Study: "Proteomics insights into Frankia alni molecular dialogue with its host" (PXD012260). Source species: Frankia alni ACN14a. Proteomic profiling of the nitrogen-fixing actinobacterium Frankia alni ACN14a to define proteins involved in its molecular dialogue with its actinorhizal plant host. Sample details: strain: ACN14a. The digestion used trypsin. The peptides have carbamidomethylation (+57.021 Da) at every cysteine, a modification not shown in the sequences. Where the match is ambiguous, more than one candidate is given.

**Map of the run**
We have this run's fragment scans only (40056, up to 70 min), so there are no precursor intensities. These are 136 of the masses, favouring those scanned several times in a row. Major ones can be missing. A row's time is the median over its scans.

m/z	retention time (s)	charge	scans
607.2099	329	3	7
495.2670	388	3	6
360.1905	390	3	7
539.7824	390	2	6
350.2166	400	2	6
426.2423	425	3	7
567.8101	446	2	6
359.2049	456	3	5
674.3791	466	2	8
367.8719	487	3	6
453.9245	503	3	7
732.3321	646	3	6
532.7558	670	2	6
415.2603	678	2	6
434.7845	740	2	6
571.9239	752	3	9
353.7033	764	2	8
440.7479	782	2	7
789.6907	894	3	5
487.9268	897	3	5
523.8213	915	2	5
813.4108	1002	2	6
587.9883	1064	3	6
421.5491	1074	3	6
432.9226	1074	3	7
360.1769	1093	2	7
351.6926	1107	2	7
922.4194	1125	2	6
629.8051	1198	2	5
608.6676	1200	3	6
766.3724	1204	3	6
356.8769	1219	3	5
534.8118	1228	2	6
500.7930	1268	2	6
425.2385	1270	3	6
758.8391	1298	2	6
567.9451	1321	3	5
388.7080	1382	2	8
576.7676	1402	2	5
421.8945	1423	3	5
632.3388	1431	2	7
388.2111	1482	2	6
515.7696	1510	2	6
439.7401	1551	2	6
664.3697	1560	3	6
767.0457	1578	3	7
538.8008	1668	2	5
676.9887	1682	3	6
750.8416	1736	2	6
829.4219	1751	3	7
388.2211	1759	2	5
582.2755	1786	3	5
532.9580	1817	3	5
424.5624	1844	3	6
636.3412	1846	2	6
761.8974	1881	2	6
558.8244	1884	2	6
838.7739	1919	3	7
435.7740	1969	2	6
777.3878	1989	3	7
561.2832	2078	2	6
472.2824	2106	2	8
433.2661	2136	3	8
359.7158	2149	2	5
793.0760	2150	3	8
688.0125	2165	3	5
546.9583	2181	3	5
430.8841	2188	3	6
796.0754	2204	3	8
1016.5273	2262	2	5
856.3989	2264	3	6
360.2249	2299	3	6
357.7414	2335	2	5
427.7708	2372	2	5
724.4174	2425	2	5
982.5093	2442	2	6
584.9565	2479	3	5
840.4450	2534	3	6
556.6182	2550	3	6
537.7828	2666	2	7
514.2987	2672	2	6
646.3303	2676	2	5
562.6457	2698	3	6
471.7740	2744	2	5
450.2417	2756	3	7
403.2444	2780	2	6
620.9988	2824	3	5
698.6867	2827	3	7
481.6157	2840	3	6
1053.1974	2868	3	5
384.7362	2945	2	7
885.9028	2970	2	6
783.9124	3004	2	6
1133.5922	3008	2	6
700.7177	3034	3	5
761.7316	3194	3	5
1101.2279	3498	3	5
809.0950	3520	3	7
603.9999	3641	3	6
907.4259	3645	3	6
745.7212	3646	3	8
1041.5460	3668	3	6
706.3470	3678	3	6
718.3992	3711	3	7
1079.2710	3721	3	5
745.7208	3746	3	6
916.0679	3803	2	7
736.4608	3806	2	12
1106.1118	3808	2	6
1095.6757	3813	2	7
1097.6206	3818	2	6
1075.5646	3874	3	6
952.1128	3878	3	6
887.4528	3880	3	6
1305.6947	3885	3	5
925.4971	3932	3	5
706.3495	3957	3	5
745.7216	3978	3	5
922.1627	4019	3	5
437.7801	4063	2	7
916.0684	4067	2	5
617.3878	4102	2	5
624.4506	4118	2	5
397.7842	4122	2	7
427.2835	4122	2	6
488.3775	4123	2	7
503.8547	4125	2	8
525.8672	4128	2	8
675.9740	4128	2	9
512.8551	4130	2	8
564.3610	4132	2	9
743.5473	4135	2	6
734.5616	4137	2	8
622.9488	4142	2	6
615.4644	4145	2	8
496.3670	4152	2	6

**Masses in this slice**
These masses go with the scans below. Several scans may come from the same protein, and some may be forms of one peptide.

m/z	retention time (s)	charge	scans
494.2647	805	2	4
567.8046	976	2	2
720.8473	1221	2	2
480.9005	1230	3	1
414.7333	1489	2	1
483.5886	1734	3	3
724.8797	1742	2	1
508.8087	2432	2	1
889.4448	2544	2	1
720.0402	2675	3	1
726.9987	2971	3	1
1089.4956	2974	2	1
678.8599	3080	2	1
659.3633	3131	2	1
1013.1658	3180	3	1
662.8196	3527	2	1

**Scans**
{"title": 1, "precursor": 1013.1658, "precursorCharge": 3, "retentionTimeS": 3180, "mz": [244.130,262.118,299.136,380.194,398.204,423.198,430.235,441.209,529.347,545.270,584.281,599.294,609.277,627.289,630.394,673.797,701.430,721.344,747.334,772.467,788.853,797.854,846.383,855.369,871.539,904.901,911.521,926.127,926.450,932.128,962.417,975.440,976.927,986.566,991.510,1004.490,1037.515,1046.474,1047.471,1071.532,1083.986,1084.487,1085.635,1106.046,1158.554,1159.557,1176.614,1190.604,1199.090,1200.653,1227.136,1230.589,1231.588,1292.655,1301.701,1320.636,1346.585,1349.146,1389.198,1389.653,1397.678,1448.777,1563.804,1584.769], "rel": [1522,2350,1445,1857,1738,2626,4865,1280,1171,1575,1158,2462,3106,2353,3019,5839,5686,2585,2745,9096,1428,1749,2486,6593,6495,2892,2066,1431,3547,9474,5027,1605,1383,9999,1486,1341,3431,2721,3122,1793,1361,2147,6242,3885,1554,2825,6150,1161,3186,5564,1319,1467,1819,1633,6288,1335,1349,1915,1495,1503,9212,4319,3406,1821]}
Candidate: SGVPGGSVWHGQSTHDFTDVDVAATVAALR
Conf.: confident, 99%
Competing matches: none close
Assignments: 529.35 (y5) | 630.39 (y6) | 701.43 (y7) | 772.47 (y8) | 871.54 (y9) | 986.57 (y10) | 1085.64 (y11) | 1200.65 (y12) | 1301.70 (y13) | 1448.78 (y14) | 1563.80 (y15) | 1037.52 (y20^2) | 1106.05 (y21^2) | 1199.09 (y22^2) | 1320.64 (y25^2) | 1349.15 (y26^2) | 1397.68 (y27^2) | 932.13 (y27^3) | 244.13 (b3) | 398.20 (b5) | 976.93 (b19^2) | 1083.99 (b21^2) | 380.19 (b5-18) | 299.14 (int PGGS) | 584.28 (int PGGSVW) | 1084.49 (b21^2 13C)

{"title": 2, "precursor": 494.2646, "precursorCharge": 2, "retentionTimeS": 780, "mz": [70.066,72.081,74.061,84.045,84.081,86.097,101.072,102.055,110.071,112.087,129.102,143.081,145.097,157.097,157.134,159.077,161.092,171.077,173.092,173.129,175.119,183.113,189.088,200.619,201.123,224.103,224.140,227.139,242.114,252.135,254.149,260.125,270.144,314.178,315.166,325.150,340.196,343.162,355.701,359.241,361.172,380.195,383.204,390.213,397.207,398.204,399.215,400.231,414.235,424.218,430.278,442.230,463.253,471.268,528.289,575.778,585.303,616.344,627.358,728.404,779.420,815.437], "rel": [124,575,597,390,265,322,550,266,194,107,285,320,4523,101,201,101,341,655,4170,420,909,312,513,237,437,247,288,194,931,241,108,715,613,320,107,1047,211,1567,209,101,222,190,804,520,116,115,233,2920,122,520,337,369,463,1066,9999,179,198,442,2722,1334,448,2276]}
Candidate: TASTVGAPAGR
Conf.: confident, 99%
Competing matches: none close
Assignments: 175.12 (y1) | 400.23 (y4) | 471.27 (y5) | 528.29 (y6) | 627.36 (y7) | 728.40 (y8) | 815.44 (y9) | 173.09 (b2) | 260.13 (b3) | 361.17 (b4) | 383.20 (y4-17) | 355.70 (y8-18^2) | 399.22 (y9-18^2) | 242.11 (b3-18) | 343.16 (b4-18) | 442.23 (b5-18) | 74.06 (a1) | 145.10 (a2) | 129.10 (int VG-28) | 157.10 (int VG) | 159.08 (int AS) | 161.09 (int ST-28) | 171.08 (int ST-18) | 173.13 (int TV-28) | 183.11 (int TV-18) | 189.09 (int ST) | 201.12 (int TV) | 70.07 (imm(P)) | 72.08 (imm(V)) | 112.09 (imm(R-17))

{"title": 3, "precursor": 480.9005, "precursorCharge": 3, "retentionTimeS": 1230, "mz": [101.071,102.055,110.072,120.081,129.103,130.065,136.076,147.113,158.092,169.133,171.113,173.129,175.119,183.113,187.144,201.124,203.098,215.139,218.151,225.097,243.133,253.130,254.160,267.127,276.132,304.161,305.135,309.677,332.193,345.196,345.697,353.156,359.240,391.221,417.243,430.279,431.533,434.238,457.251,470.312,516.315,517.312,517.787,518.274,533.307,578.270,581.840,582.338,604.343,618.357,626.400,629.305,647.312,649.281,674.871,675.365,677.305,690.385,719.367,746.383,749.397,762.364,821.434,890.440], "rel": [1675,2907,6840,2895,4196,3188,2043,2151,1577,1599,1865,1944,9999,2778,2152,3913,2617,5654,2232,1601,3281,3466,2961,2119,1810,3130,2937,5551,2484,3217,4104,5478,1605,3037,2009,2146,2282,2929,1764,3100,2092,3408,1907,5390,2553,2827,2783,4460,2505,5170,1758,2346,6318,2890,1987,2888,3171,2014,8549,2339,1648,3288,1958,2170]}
Candidate: HSQPTGSVEWNAK
Conf.: confident, 99%
Competing matches: none close
Assignments: 147.11 (y1) | 218.15 (y2) | 332.19 (y3) | 518.27 (y4) | 647.31 (y5) | 746.38 (y6) | 890.44 (y8) | 225.10 (b2) | 353.16 (b3) | 276.13 (b5^2) | 129.10 (y1-18) | 201.12 (y2-17) | 629.31 (y5-18) | 267.13 (b5-18^2) | 677.31 (b7-18) | 101.07 (imm(Q)) | 102.06 (imm(E)) | 110.07 (imm(H))
Probably mixed in: RPHVQAMTSAALR, 3+, precursor 479.93. Ions: 175.12 (y1) | 254.16 (b2) | 359.24 (y3) | 391.22 (b3) | 430.28 (y4) | 517.31 (y5) | 618.36 (y6) | 749.40 (y7)

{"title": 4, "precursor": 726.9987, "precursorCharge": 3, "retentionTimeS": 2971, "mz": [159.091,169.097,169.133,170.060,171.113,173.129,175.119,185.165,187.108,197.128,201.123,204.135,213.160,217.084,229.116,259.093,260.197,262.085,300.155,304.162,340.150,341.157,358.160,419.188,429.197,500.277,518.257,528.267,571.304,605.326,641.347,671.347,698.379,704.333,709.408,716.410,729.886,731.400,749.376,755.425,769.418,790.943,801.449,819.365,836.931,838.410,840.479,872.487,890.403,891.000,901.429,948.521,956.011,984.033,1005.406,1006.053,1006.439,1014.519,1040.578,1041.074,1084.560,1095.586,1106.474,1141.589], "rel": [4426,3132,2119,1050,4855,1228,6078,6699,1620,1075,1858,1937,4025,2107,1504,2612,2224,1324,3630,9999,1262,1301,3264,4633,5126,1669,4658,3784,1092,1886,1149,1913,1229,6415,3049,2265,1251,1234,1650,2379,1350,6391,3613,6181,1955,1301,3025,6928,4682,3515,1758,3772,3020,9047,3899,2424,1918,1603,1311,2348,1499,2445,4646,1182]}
Candidate: AVEEVIGASSETDADWVDER selected as M+1
Conf.: confident, 99%
Competing matches: none close
Assignments: 175.12 (y1) | 304.16 (y2) | 419.19 (y3) | 518.26 (y4) | 704.33 (y5) | 819.37 (y6) | 890.40 (y7) | 1106.47 (y9) | 171.11 (b2) | 300.16 (b3) | 429.20 (b4) | 528.27 (b5) | 641.35 (b6) | 698.38 (b7) | 769.42 (b8) | 340.15 (int VEE-18) | 358.16 (int VEE) | 159.09 (imm(W))

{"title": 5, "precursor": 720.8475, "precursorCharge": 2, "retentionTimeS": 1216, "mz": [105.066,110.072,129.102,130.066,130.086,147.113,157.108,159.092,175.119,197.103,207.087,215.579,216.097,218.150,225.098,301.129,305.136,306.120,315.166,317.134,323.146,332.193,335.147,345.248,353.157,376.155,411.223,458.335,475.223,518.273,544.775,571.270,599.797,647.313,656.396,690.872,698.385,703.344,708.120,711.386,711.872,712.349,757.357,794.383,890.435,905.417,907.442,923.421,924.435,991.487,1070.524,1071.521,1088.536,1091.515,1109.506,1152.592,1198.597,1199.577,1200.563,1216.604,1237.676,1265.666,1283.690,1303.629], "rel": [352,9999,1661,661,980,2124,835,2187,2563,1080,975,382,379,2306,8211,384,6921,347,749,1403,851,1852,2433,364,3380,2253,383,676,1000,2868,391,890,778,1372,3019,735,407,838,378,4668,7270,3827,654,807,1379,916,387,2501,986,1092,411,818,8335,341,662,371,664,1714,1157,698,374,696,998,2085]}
Same neutral mass as scan 3, in a different charge state and at about the same time. Recurring here: scan 3's b2, b3, y1, y2, y3, y4, y5 and y8.
Candidate: HSQPTGSVEWNAK
Conf.: confident, 99%
Competing matches: none close
Assignments: 147.11 (y1) | 218.15 (y2) | 332.19 (y3) | 518.27 (y4) | 647.31 (y5) | 890.44 (y8) | 991.49 (y9) | 1088.54 (y10) | 544.78 (y10^2) | 1216.60 (y11) | 1303.63 (y12) | 225.10 (b2) | 353.16 (b3) | 794.38 (b8) | 923.42 (b9) | 1109.51 (b10) | 129.10 (y1-18) | 130.09 (y1-17) | 315.17 (y3-17) | 1070.52 (y10-18) | 1071.52 (y10-17) | 1198.60 (y11-18) | 1199.58 (y11-17) | 599.80 (y11-18^2) | 207.09 (b2-18) | 335.15 (b3-18) | 905.42 (b9-18) | 197.10 (a2) | 216.10 (int SQ) | 301.13 (int WN) | 571.27 (int PTGSVE) | 110.07 (imm(H)) | 159.09 (imm(W))

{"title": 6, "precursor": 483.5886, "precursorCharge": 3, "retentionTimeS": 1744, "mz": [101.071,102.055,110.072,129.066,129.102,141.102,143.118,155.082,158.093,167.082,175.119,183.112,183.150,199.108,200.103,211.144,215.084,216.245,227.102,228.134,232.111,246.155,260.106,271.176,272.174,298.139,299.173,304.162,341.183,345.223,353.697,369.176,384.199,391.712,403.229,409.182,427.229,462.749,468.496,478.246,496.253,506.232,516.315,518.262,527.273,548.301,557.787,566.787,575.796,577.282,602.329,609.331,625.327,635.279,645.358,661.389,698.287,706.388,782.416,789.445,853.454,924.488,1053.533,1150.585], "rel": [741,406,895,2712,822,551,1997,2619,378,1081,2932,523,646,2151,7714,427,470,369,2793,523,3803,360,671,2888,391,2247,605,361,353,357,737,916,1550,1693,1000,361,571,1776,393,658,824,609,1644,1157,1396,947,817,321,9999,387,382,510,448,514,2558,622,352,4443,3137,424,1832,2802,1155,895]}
Candidate: AGAVPEAAHEIVER
Conf.: confident, 99%
Competing matches: none close
Assignments: 175.12 (y1) | 304.16 (y2) | 403.23 (y3) | 516.32 (y4) | 645.36 (y5) | 782.42 (y6) | 391.71 (y6^2) | 853.45 (y7) | 427.23 (y7^2) | 924.49 (y8) | 462.75 (y8^2) | 1053.53 (y9) | 527.27 (y9^2) | 1150.59 (y10) | 575.80 (y10^2) | 625.33 (y11^2) | 129.07 (b2) | 200.10 (b3) | 299.17 (b4) | 158.09 (y1-17) | 518.26 (y9-18^2) | 566.79 (y10-18^2) | 101.07 (a2) | 271.18 (a4) | 199.11 (int PE-28) | 227.10 (int PE) | 228.13 (int GAV) | 298.14 (int PEA) | 369.18 (int PEAA) | 409.18 (int EAAH) | 635.28 (int PEAAHE) | 102.06 (imm(E)) | 110.07 (imm(H))

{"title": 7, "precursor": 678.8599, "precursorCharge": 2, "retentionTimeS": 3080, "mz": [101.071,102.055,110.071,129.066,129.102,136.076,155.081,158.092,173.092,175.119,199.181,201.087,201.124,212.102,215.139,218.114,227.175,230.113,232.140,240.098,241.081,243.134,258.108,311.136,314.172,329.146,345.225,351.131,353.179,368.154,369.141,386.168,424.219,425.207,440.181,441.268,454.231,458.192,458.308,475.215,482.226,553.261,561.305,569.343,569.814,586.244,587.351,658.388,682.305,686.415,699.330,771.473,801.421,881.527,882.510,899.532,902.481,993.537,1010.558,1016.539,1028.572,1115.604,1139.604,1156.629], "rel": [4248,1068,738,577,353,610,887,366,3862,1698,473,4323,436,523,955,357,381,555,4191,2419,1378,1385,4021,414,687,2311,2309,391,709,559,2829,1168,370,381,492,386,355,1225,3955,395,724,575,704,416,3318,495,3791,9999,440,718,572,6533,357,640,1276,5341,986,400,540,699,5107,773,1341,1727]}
Candidate: AEQEQLAELLGR
Conf.: confident, 99%
Competing matches: none close
Assignments: 175.12 (y1) | 232.14 (y2) | 345.23 (y3) | 458.31 (y4) | 587.35 (y5) | 658.39 (y6) | 771.47 (y7) | 899.53 (y8) | 1028.57 (y9) | 1156.63 (y10) | 201.09 (b2) | 329.15 (b3) | 458.19 (b4) | 586.24 (b5) | 699.33 (b6) | 158.09 (y1-17) | 569.34 (y5-18) | 881.53 (y8-18) | 882.51 (y8-17) | 441.27 (y8-18^2) | 1010.56 (y9-18) | 1139.60 (y10-17) | 569.81 (y10-18^2) | 311.14 (b3-18) | 440.18 (b4-18) | 682.31 (b6-17) | 173.09 (a2) | 199.18 (int LL-28) | 215.14 (int EL-28) | 227.18 (int LL) | 230.11 (int EQ-28) | 240.10 (int EQ-18) | 243.13 (int EL) | 258.11 (int EQ) | 314.17 (int LAE) | 368.15 (int QEQ-18) | 386.17 (int QEQ) | 101.07 (imm(Q)) | 102.06 (imm(E))

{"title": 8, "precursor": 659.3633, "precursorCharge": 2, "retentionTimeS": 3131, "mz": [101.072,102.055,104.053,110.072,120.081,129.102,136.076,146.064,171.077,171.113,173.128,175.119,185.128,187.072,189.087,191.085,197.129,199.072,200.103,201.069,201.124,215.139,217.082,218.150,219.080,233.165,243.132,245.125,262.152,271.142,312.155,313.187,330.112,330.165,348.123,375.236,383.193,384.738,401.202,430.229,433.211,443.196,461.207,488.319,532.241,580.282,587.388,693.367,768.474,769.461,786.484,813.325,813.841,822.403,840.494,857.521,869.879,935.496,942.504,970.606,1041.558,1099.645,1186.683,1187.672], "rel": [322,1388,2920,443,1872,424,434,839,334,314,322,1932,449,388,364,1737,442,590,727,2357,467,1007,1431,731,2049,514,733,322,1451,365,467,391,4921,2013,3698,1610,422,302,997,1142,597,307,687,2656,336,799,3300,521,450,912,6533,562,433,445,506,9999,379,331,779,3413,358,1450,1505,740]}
Candidate: MSELAQAVLLSR
Conf.: confident, 99%
Competing matches: none close
Assignments: 175.12 (y1) | 262.15 (y2) | 375.24 (y3) | 488.32 (y4) | 587.39 (y5) | 786.48 (y7) | 857.52 (y8) | 970.61 (y9) | 1099.65 (y10) | 1186.68 (y11) | 219.08 (b2) | 348.12 (b3) | 461.21 (b4) | 532.24 (b5) | 245.13 (y2-17) | 768.47 (y7-18) | 769.46 (y7-17) | 384.74 (y7-18^2) | 840.49 (y8-17) | 201.07 (b2-18) | 330.11 (b3-18) | 443.20 (b4-18) | 191.09 (a2) | 433.21 (a4) | 171.11 (int AV) | 173.13 (int LS-28) | 185.13 (int LA) | 189.09 (int SE-28) | 199.07 (int SE-18) | 200.10 (int AQ) | 201.12 (int LS) | 215.14 (int EL-28) | 217.08 (int SE) | 243.13 (int EL) | 271.14 (int AQA) | 312.16 (int SEL-18) | 313.19 (int LAQ) | 330.17 (int SEL) | 401.20 (int SELA) | 101.07 (imm(Q)) | 102.06 (imm(E)) | 104.05 (imm(M))

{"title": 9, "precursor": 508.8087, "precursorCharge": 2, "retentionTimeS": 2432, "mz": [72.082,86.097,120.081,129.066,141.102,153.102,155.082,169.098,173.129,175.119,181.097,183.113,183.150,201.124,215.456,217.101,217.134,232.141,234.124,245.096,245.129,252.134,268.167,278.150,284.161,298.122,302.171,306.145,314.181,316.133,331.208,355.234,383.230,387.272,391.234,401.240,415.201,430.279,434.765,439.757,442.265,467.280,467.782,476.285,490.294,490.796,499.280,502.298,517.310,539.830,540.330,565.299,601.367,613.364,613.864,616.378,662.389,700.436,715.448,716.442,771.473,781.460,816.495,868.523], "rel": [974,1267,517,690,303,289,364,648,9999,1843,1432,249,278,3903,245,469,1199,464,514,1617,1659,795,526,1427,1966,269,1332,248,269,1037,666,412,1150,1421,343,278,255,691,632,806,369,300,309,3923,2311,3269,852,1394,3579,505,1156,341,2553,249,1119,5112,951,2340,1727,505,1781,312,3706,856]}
Candidate: SITVVSVVGR
Conf.: confident, 99%
Competing matches: none close
Assignments: 175.12 (y1) | 232.14 (y2) | 331.21 (y3) | 430.28 (y4) | 517.31 (y5) | 616.38 (y6) | 715.45 (y7) | 816.50 (y8) | 201.12 (b2) | 302.17 (b3) | 401.24 (b4) | 314.18 (y3-17) | 183.11 (b2-18) | 284.16 (b3-18) | 383.23 (b4-18) | 173.13 (a2) | 72.08 (imm(V)) | 86.10 (imm(L/I))
Probably mixed in: M[Oxidation]PAVVDLVR, 2+, precursor 508.28. Ions: 245.10 (b2) | 316.13 (b3) | 387.27 (y3) | 415.20 (b4) | 502.30 (y4) | 601.37 (y5) | 700.44 (y6) | 771.47 (y7) | 868.52 (y8)

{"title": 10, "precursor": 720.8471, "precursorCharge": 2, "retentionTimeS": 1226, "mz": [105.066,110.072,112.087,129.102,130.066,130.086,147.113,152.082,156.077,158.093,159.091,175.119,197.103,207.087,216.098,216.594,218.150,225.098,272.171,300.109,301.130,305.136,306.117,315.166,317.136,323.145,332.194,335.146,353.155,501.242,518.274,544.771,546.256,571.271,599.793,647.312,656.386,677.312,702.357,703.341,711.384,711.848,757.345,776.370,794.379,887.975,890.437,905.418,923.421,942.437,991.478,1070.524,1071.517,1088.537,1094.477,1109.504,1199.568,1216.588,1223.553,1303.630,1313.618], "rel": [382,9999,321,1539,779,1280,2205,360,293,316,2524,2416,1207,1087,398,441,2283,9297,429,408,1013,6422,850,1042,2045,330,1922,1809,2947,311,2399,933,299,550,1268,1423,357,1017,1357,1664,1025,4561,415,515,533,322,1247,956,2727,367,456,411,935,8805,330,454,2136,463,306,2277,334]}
Same neutral mass as scan 3, at another charge and at about the same time. Recurring here: scan 3's b2, b3, y1, y2, y3, y4, y5 and y8.
Candidate: HSQPTGSVEWNAK
Conf.: confident, 99%
Competing matches: none close
Assignments: 147.11 (y1) | 218.15 (y2) | 332.19 (y3) | 518.27 (y4) | 647.31 (y5) | 890.44 (y8) | 991.48 (y9) | 1088.54 (y10) | 544.77 (y10^2) | 1216.59 (y11) | 1303.63 (y12) | 225.10 (b2) | 353.16 (b3) | 794.38 (b8) | 923.42 (b9) | 1109.50 (b10) | 1223.55 (b11) | 129.10 (y1-18) | 130.09 (y1-17) | 315.17 (y3-17) | 501.24 (y4-17) | 1070.52 (y10-18) | 1071.52 (y10-17) | 1199.57 (y11-17) | 599.79 (y11-18^2) | 207.09 (b2-18) | 335.15 (b3-18) | 776.37 (b8-18) | 905.42 (b9-18) | 546.26 (b10-18^2) | 197.10 (a2) | 711.85 (precursor-18^2) | 216.10 (int SQ) | 301.13 (int WN) | 571.27 (int PTGSVE) | 110.07 (imm(H)) | 159.09 (imm(W))

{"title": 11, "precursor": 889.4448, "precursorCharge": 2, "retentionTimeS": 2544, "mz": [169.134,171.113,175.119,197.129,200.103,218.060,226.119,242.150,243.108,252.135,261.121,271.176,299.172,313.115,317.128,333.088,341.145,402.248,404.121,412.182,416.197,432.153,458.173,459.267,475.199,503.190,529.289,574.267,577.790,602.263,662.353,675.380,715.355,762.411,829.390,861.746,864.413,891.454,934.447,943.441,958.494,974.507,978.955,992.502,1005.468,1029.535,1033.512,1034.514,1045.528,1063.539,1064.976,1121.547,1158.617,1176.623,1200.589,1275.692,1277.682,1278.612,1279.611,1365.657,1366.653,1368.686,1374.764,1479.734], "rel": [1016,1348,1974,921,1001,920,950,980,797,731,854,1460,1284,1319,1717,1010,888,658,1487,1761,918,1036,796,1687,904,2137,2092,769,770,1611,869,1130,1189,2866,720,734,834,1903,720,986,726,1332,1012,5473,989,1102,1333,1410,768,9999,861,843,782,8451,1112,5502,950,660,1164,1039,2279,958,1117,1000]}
Candidate: ADGCVVIATESSSVNLR
Conf.: confident, 99%
Competing matches: none close
Assignments: 175.12 (y1) | 402.25 (y3) | 675.38 (y6) | 762.41 (y7) | 891.45 (y8) | 992.50 (y9) | 1063.54 (y10) | 1176.62 (y11) | 1275.69 (y12) | 1374.76 (y13) | 404.12 (b4) | 503.19 (b5) | 602.26 (b6) | 271.18 (y2-17) | 1045.53 (y10-18) | 1158.62 (y11-18) | 475.20 (a5) | 574.27 (a6) | 218.06 (int GC) | 317.13 (int GCV) | 333.09 (int DGC) | 416.20 (int GCVV) | 432.15 (int DGCV)
Probably mixed in: APEPAPVPAQAPTAPAPVATSNGDGGIGR, 3+, precursor 889.45. Ions: 459.27 (y5) | 662.35 (b7) | 958.49 (b10) | 1029.54 (b11) | 1368.69 (y15)

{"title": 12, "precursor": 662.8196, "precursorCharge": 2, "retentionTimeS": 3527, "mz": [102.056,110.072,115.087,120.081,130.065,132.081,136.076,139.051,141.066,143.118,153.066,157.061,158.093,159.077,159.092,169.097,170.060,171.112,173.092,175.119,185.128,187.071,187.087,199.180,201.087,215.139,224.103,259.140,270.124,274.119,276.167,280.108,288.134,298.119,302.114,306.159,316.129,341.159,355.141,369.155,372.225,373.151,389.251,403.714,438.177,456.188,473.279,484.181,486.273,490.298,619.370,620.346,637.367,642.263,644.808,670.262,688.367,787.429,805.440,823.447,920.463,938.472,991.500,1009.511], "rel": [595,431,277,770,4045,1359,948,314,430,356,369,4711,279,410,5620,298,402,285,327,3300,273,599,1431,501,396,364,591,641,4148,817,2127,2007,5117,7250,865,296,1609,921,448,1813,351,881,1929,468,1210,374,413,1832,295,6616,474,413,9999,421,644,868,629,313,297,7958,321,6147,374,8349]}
Candidate: EWADWFTLTR
Conf.: confident, 99%
Competing matches: none close
Assignments: 175.12 (y1) | 276.17 (y2) | 389.25 (y3) | 490.30 (y4) | 637.37 (y5) | 823.45 (y6) | 938.47 (y7) | 1009.51 (y8) | 316.13 (b2) | 158.09 (y1-17) | 259.14 (y2-17) | 372.23 (y3-17) | 620.35 (y5-17) | 805.44 (y6-18) | 403.71 (y6-17^2) | 920.46 (y7-18) | 991.50 (y8-18) | 298.12 (b2-18) | 369.16 (b3-18) | 484.18 (b4-18) | 670.26 (b5-18) | 102.06 (a1) | 288.13 (a2) | 159.08 (int AD-28) | 187.07 (int AD) | 215.14 (int TL) | 274.12 (int DW-28) | 302.11 (int DW) | 373.15 (int WAD) | 120.08 (imm(F)) | 159.09 (imm(W))

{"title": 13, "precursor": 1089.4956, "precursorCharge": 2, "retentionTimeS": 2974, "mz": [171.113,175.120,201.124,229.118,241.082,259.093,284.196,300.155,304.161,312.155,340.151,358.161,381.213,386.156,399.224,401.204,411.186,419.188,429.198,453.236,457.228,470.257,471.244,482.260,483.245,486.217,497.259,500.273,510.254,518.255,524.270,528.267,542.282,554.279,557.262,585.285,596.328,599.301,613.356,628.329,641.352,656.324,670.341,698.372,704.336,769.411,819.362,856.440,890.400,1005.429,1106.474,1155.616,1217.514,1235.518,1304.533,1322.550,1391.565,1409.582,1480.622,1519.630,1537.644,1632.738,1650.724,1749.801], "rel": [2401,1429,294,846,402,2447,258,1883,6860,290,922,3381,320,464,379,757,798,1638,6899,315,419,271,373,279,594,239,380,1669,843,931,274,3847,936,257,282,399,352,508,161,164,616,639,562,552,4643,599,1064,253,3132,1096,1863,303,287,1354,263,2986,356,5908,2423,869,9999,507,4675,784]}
Candidate: AVEEVIGASSETDADWVDER
Conf.: confident, 99%
Competing matches: none close
Assignments: 175.12 (y1) | 304.16 (y2) | 419.19 (y3) | 518.26 (y4) | 704.34 (y5) | 819.36 (y6) | 890.40 (y7) | 1005.43 (y8) | 1106.47 (y9) | 1235.52 (y10) | 1322.55 (y11) | 1409.58 (y12) | 1480.62 (y13) | 1537.64 (y14) | 1650.72 (y15) | 1749.80 (y16) | 171.11 (b2) | 300.16 (b3) | 429.20 (b4) | 528.27 (b5) | 641.35 (b6) | 698.37 (b7) | 769.41 (b8) | 856.44 (b9) | 1217.51 (y10-18) | 1304.53 (y11-18) | 1391.57 (y12-18) | 1519.63 (y14-18) | 411.19 (b4-18) | 510.25 (b5-18) | 401.20 (a4) | 500.27 (a5) | 613.36 (a6) | 201.12 (int VE-28) | 229.12 (int VE) | 241.08 (int EE-18) | 259.09 (int EE) | 340.15 (int VEE-18) | 358.16 (int VEE) | 399.22 (int EVIG) | 457.23 (int VEEV) | 471.24 (int EEVI)

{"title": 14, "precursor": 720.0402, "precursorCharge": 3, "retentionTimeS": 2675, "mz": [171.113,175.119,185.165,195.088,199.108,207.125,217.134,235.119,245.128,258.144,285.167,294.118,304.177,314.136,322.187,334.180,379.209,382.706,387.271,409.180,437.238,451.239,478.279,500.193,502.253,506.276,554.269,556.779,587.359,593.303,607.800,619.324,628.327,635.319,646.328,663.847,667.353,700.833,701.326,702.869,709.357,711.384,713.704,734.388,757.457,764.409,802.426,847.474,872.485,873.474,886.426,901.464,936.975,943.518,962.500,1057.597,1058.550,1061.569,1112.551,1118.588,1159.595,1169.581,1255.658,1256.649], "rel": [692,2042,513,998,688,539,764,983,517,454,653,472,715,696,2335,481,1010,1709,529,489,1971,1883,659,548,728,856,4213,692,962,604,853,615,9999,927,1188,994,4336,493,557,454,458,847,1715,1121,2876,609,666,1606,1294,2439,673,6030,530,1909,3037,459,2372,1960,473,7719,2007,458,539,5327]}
Candidate: GARPGDLPHPTDADGLAELVR selected as M+1
Conf.: confident, 99%
Competing matches: none close
Assignments: 175.12 (y1) | 387.27 (y3) | 757.46 (y7) | 872.49 (y8) | 943.52 (y9) | 1058.55 (y10) | 1159.60 (y11) | 1256.65 (y12) | 802.43 (y15^2) | 936.98 (y18^2) | 285.17 (b3) | 554.27 (b6) | 667.35 (b7) | 334.18 (b7^2) | 764.41 (b8) | 382.71 (b8^2) | 901.46 (b9) | 451.24 (b9^2) | 607.80 (b12^2) | 700.83 (b14^2) | 873.47 (a9) | 713.70 (precursor-18^3) | 171.11 (int GL) | 199.11 (int PT) | 207.13 (int PH-28) | 235.12 (int PH) | 314.14 (int PTD)

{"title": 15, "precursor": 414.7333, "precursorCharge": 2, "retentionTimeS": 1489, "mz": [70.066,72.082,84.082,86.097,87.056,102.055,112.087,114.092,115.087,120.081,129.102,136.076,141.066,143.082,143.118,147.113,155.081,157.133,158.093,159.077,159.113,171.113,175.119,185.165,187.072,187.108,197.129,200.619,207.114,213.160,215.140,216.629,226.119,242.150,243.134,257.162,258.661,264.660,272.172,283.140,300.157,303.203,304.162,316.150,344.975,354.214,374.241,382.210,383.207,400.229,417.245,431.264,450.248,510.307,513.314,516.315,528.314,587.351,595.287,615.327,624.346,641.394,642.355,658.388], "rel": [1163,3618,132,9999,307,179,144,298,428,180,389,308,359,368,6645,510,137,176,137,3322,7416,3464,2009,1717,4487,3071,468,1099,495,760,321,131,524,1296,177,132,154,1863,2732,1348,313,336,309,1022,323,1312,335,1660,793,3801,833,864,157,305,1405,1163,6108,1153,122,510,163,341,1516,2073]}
Candidate: SVELPAGR
Conf.: confident, 98%
Competing matches: none close
Assignments: 175.12 (y1) | 400.23 (y4) | 200.62 (y4^2) | 513.31 (y5) | 257.16 (y5^2) | 642.36 (y6) | 187.11 (b2) | 316.15 (b3) | 158.09 (y1-17) | 383.21 (y4-17) | 624.35 (y6-18) | 159.11 (a2) | 215.14 (int EL-28) | 226.12 (int PAG) | 243.13 (int EL) | 70.07 (imm(P)) | 72.08 (imm(V)) | 86.10 (imm(L/I)) | 102.06 (imm(E)) | 112.09 (imm(R-17))
Probably mixed in: DALPGAGVK, 2+, precursor 414.23. Ions: 147.11 (y1) | 187.07 (b2) | 300.16 (b3) | 303.20 (y3) | 374.24 (y4) | 431.26 (y5) | 528.31 (y6) | 641.39 (y7)

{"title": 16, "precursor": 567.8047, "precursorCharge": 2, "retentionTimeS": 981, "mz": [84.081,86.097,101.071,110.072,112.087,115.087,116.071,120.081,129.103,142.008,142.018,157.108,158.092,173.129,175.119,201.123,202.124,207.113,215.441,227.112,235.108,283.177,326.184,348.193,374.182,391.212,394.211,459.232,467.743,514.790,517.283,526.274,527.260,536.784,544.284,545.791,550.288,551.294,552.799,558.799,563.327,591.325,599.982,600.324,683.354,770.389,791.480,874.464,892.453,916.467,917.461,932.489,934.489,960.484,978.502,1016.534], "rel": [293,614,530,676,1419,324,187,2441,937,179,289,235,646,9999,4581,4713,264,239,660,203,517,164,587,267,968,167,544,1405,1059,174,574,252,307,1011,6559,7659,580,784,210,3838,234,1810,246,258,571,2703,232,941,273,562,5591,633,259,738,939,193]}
Candidate: TVFSRPGGGTR
Conf.: confident, 99%
Competing matches: none close
Assignments: 175.12 (y1) | 544.28 (y6) | 394.21 (y8^2) | 934.49 (y9) | 467.74 (y9^2) | 517.28 (y10^2) | 201.12 (b2) | 348.19 (b3) | 591.33 (b5) | 960.48 (b10) | 157.11 (y1-18) | 158.09 (y1-17) | 526.27 (y6-18) | 527.26 (y6-17) | 683.35 (y7-17) | 770.39 (y8-17) | 916.47 (y9-18) | 917.46 (y9-17) | 459.23 (y9-17^2) | 1016.53 (y10-17) | 173.13 (a2) | 563.33 (a5) | 932.49 (a10) | 558.80 (precursor-18^2) | 207.11 (int FS-28) | 235.11 (int FS) | 391.21 (int FSR) | 112.09 (imm(R-17)) | 120.08 (imm(F))

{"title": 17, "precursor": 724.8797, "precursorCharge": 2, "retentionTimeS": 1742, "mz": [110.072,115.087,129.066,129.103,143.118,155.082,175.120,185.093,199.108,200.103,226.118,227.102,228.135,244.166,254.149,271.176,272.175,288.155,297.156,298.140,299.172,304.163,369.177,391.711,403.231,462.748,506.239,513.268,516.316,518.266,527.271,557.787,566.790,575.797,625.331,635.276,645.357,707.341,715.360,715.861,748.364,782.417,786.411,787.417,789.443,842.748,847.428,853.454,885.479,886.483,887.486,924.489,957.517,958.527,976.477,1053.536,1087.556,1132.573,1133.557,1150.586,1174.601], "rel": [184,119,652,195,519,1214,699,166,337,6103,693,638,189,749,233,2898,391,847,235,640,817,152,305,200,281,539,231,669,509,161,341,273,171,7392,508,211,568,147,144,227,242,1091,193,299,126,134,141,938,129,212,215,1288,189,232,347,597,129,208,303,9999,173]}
Same neutral mass as scan 6, at another charge and at about the same time. Shared peaks include that scan's y7, y8, y8^2, y9, y9^2, y10, y10^2 and y11^2.
Candidate: AGAVPEAAHEIVER
Conf.: confident, 99%
Competing matches: none close
Assignments: 175.12 (y1) | 304.16 (y2) | 403.23 (y3) | 516.32 (y4) | 645.36 (y5) | 782.42 (y6) | 853.45 (y7) | 924.49 (y8) | 462.75 (y8^2) | 1053.54 (y9) | 527.27 (y9^2) | 1150.59 (y10) | 575.80 (y10^2) | 625.33 (y11^2) | 129.07 (b2) | 200.10 (b3) | 299.17 (b4) | 518.27 (y9-18^2) | 1132.57 (y10-18) | 1133.56 (y10-17) | 566.79 (y10-18^2) | 271.18 (a4) | 199.11 (int PE-28) | 227.10 (int PE) | 228.14 (int GAV) | 298.14 (int PEA) | 369.18 (int PEAA) | 506.24 (int PEAAH) | 635.28 (int PEAAHE) | 110.07 (imm(H))

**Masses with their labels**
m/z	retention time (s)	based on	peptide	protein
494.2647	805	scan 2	TASTVGAPAGR	Peptidase (Q0RBG5)
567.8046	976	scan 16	TVFSRPGGGTR	Peptidase (Q0RBG5)
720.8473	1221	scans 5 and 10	HSQPTGSVEWNAK	Peptidase (Q0RBG5)
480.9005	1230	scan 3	HSQPTGSVEWNAK	Peptidase (Q0RBG5)
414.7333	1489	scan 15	SVELPAGR	Peptidase (Q0RBG5)
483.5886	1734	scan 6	AGAVPEAAHEIVER	Peptidase (Q0RBG5)
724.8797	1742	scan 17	AGAVPEAAHEIVER	Peptidase (Q0RBG5)
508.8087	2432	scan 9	SITVVSVVGR	Peptidase (Q0RBG5)
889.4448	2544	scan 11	ADGCVVIATESSSVNLR	Peptidase (Q0RBG5)
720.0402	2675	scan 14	GARPGDLPHPTDADGLAELVR selected as M+1	Peptidase (Q0RBG5)
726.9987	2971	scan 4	AVEEVIGASSETDADWVDER selected as M+1	MarR-family transcriptional regulator (Q0RCW6)
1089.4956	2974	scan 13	AVEEVIGASSETDADWVDER	MarR-family transcriptional regulator (Q0RCW6)
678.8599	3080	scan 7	AEQEQLAELLGR	MarR-family transcriptional regulator (Q0RCW6)
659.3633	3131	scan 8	MSELAQAVLLSR	MarR-family transcriptional regulator (Q0RCW6)
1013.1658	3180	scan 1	SGVPGGSVWHGQSTHDFTDVDVAATVAALR	Peptidase (Q0RBG5)
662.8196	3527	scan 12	EWADWFTLTR	Peptidase (Q0RBG5)

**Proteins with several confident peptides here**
- Scans 1, 2, 3, 5, 6, 9, 10, 11, 12, 14, 15, 16 and 17: 10 peptides of Peptidase (FRAAL6598, Q0RBG5). These scans cover residues 21-34, 41-57, 73-82, 88-119, 215-257, 266-273, 304-314 and 482-491 of its 509 residues.
- Scans 4, 7, 8 and 13: 3 peptides of MarR-family transcriptional regulator (FRAAL6084, Q0RCW6). These scans cover residues 2-21, 71-82 and 144-155 of its 173 residues.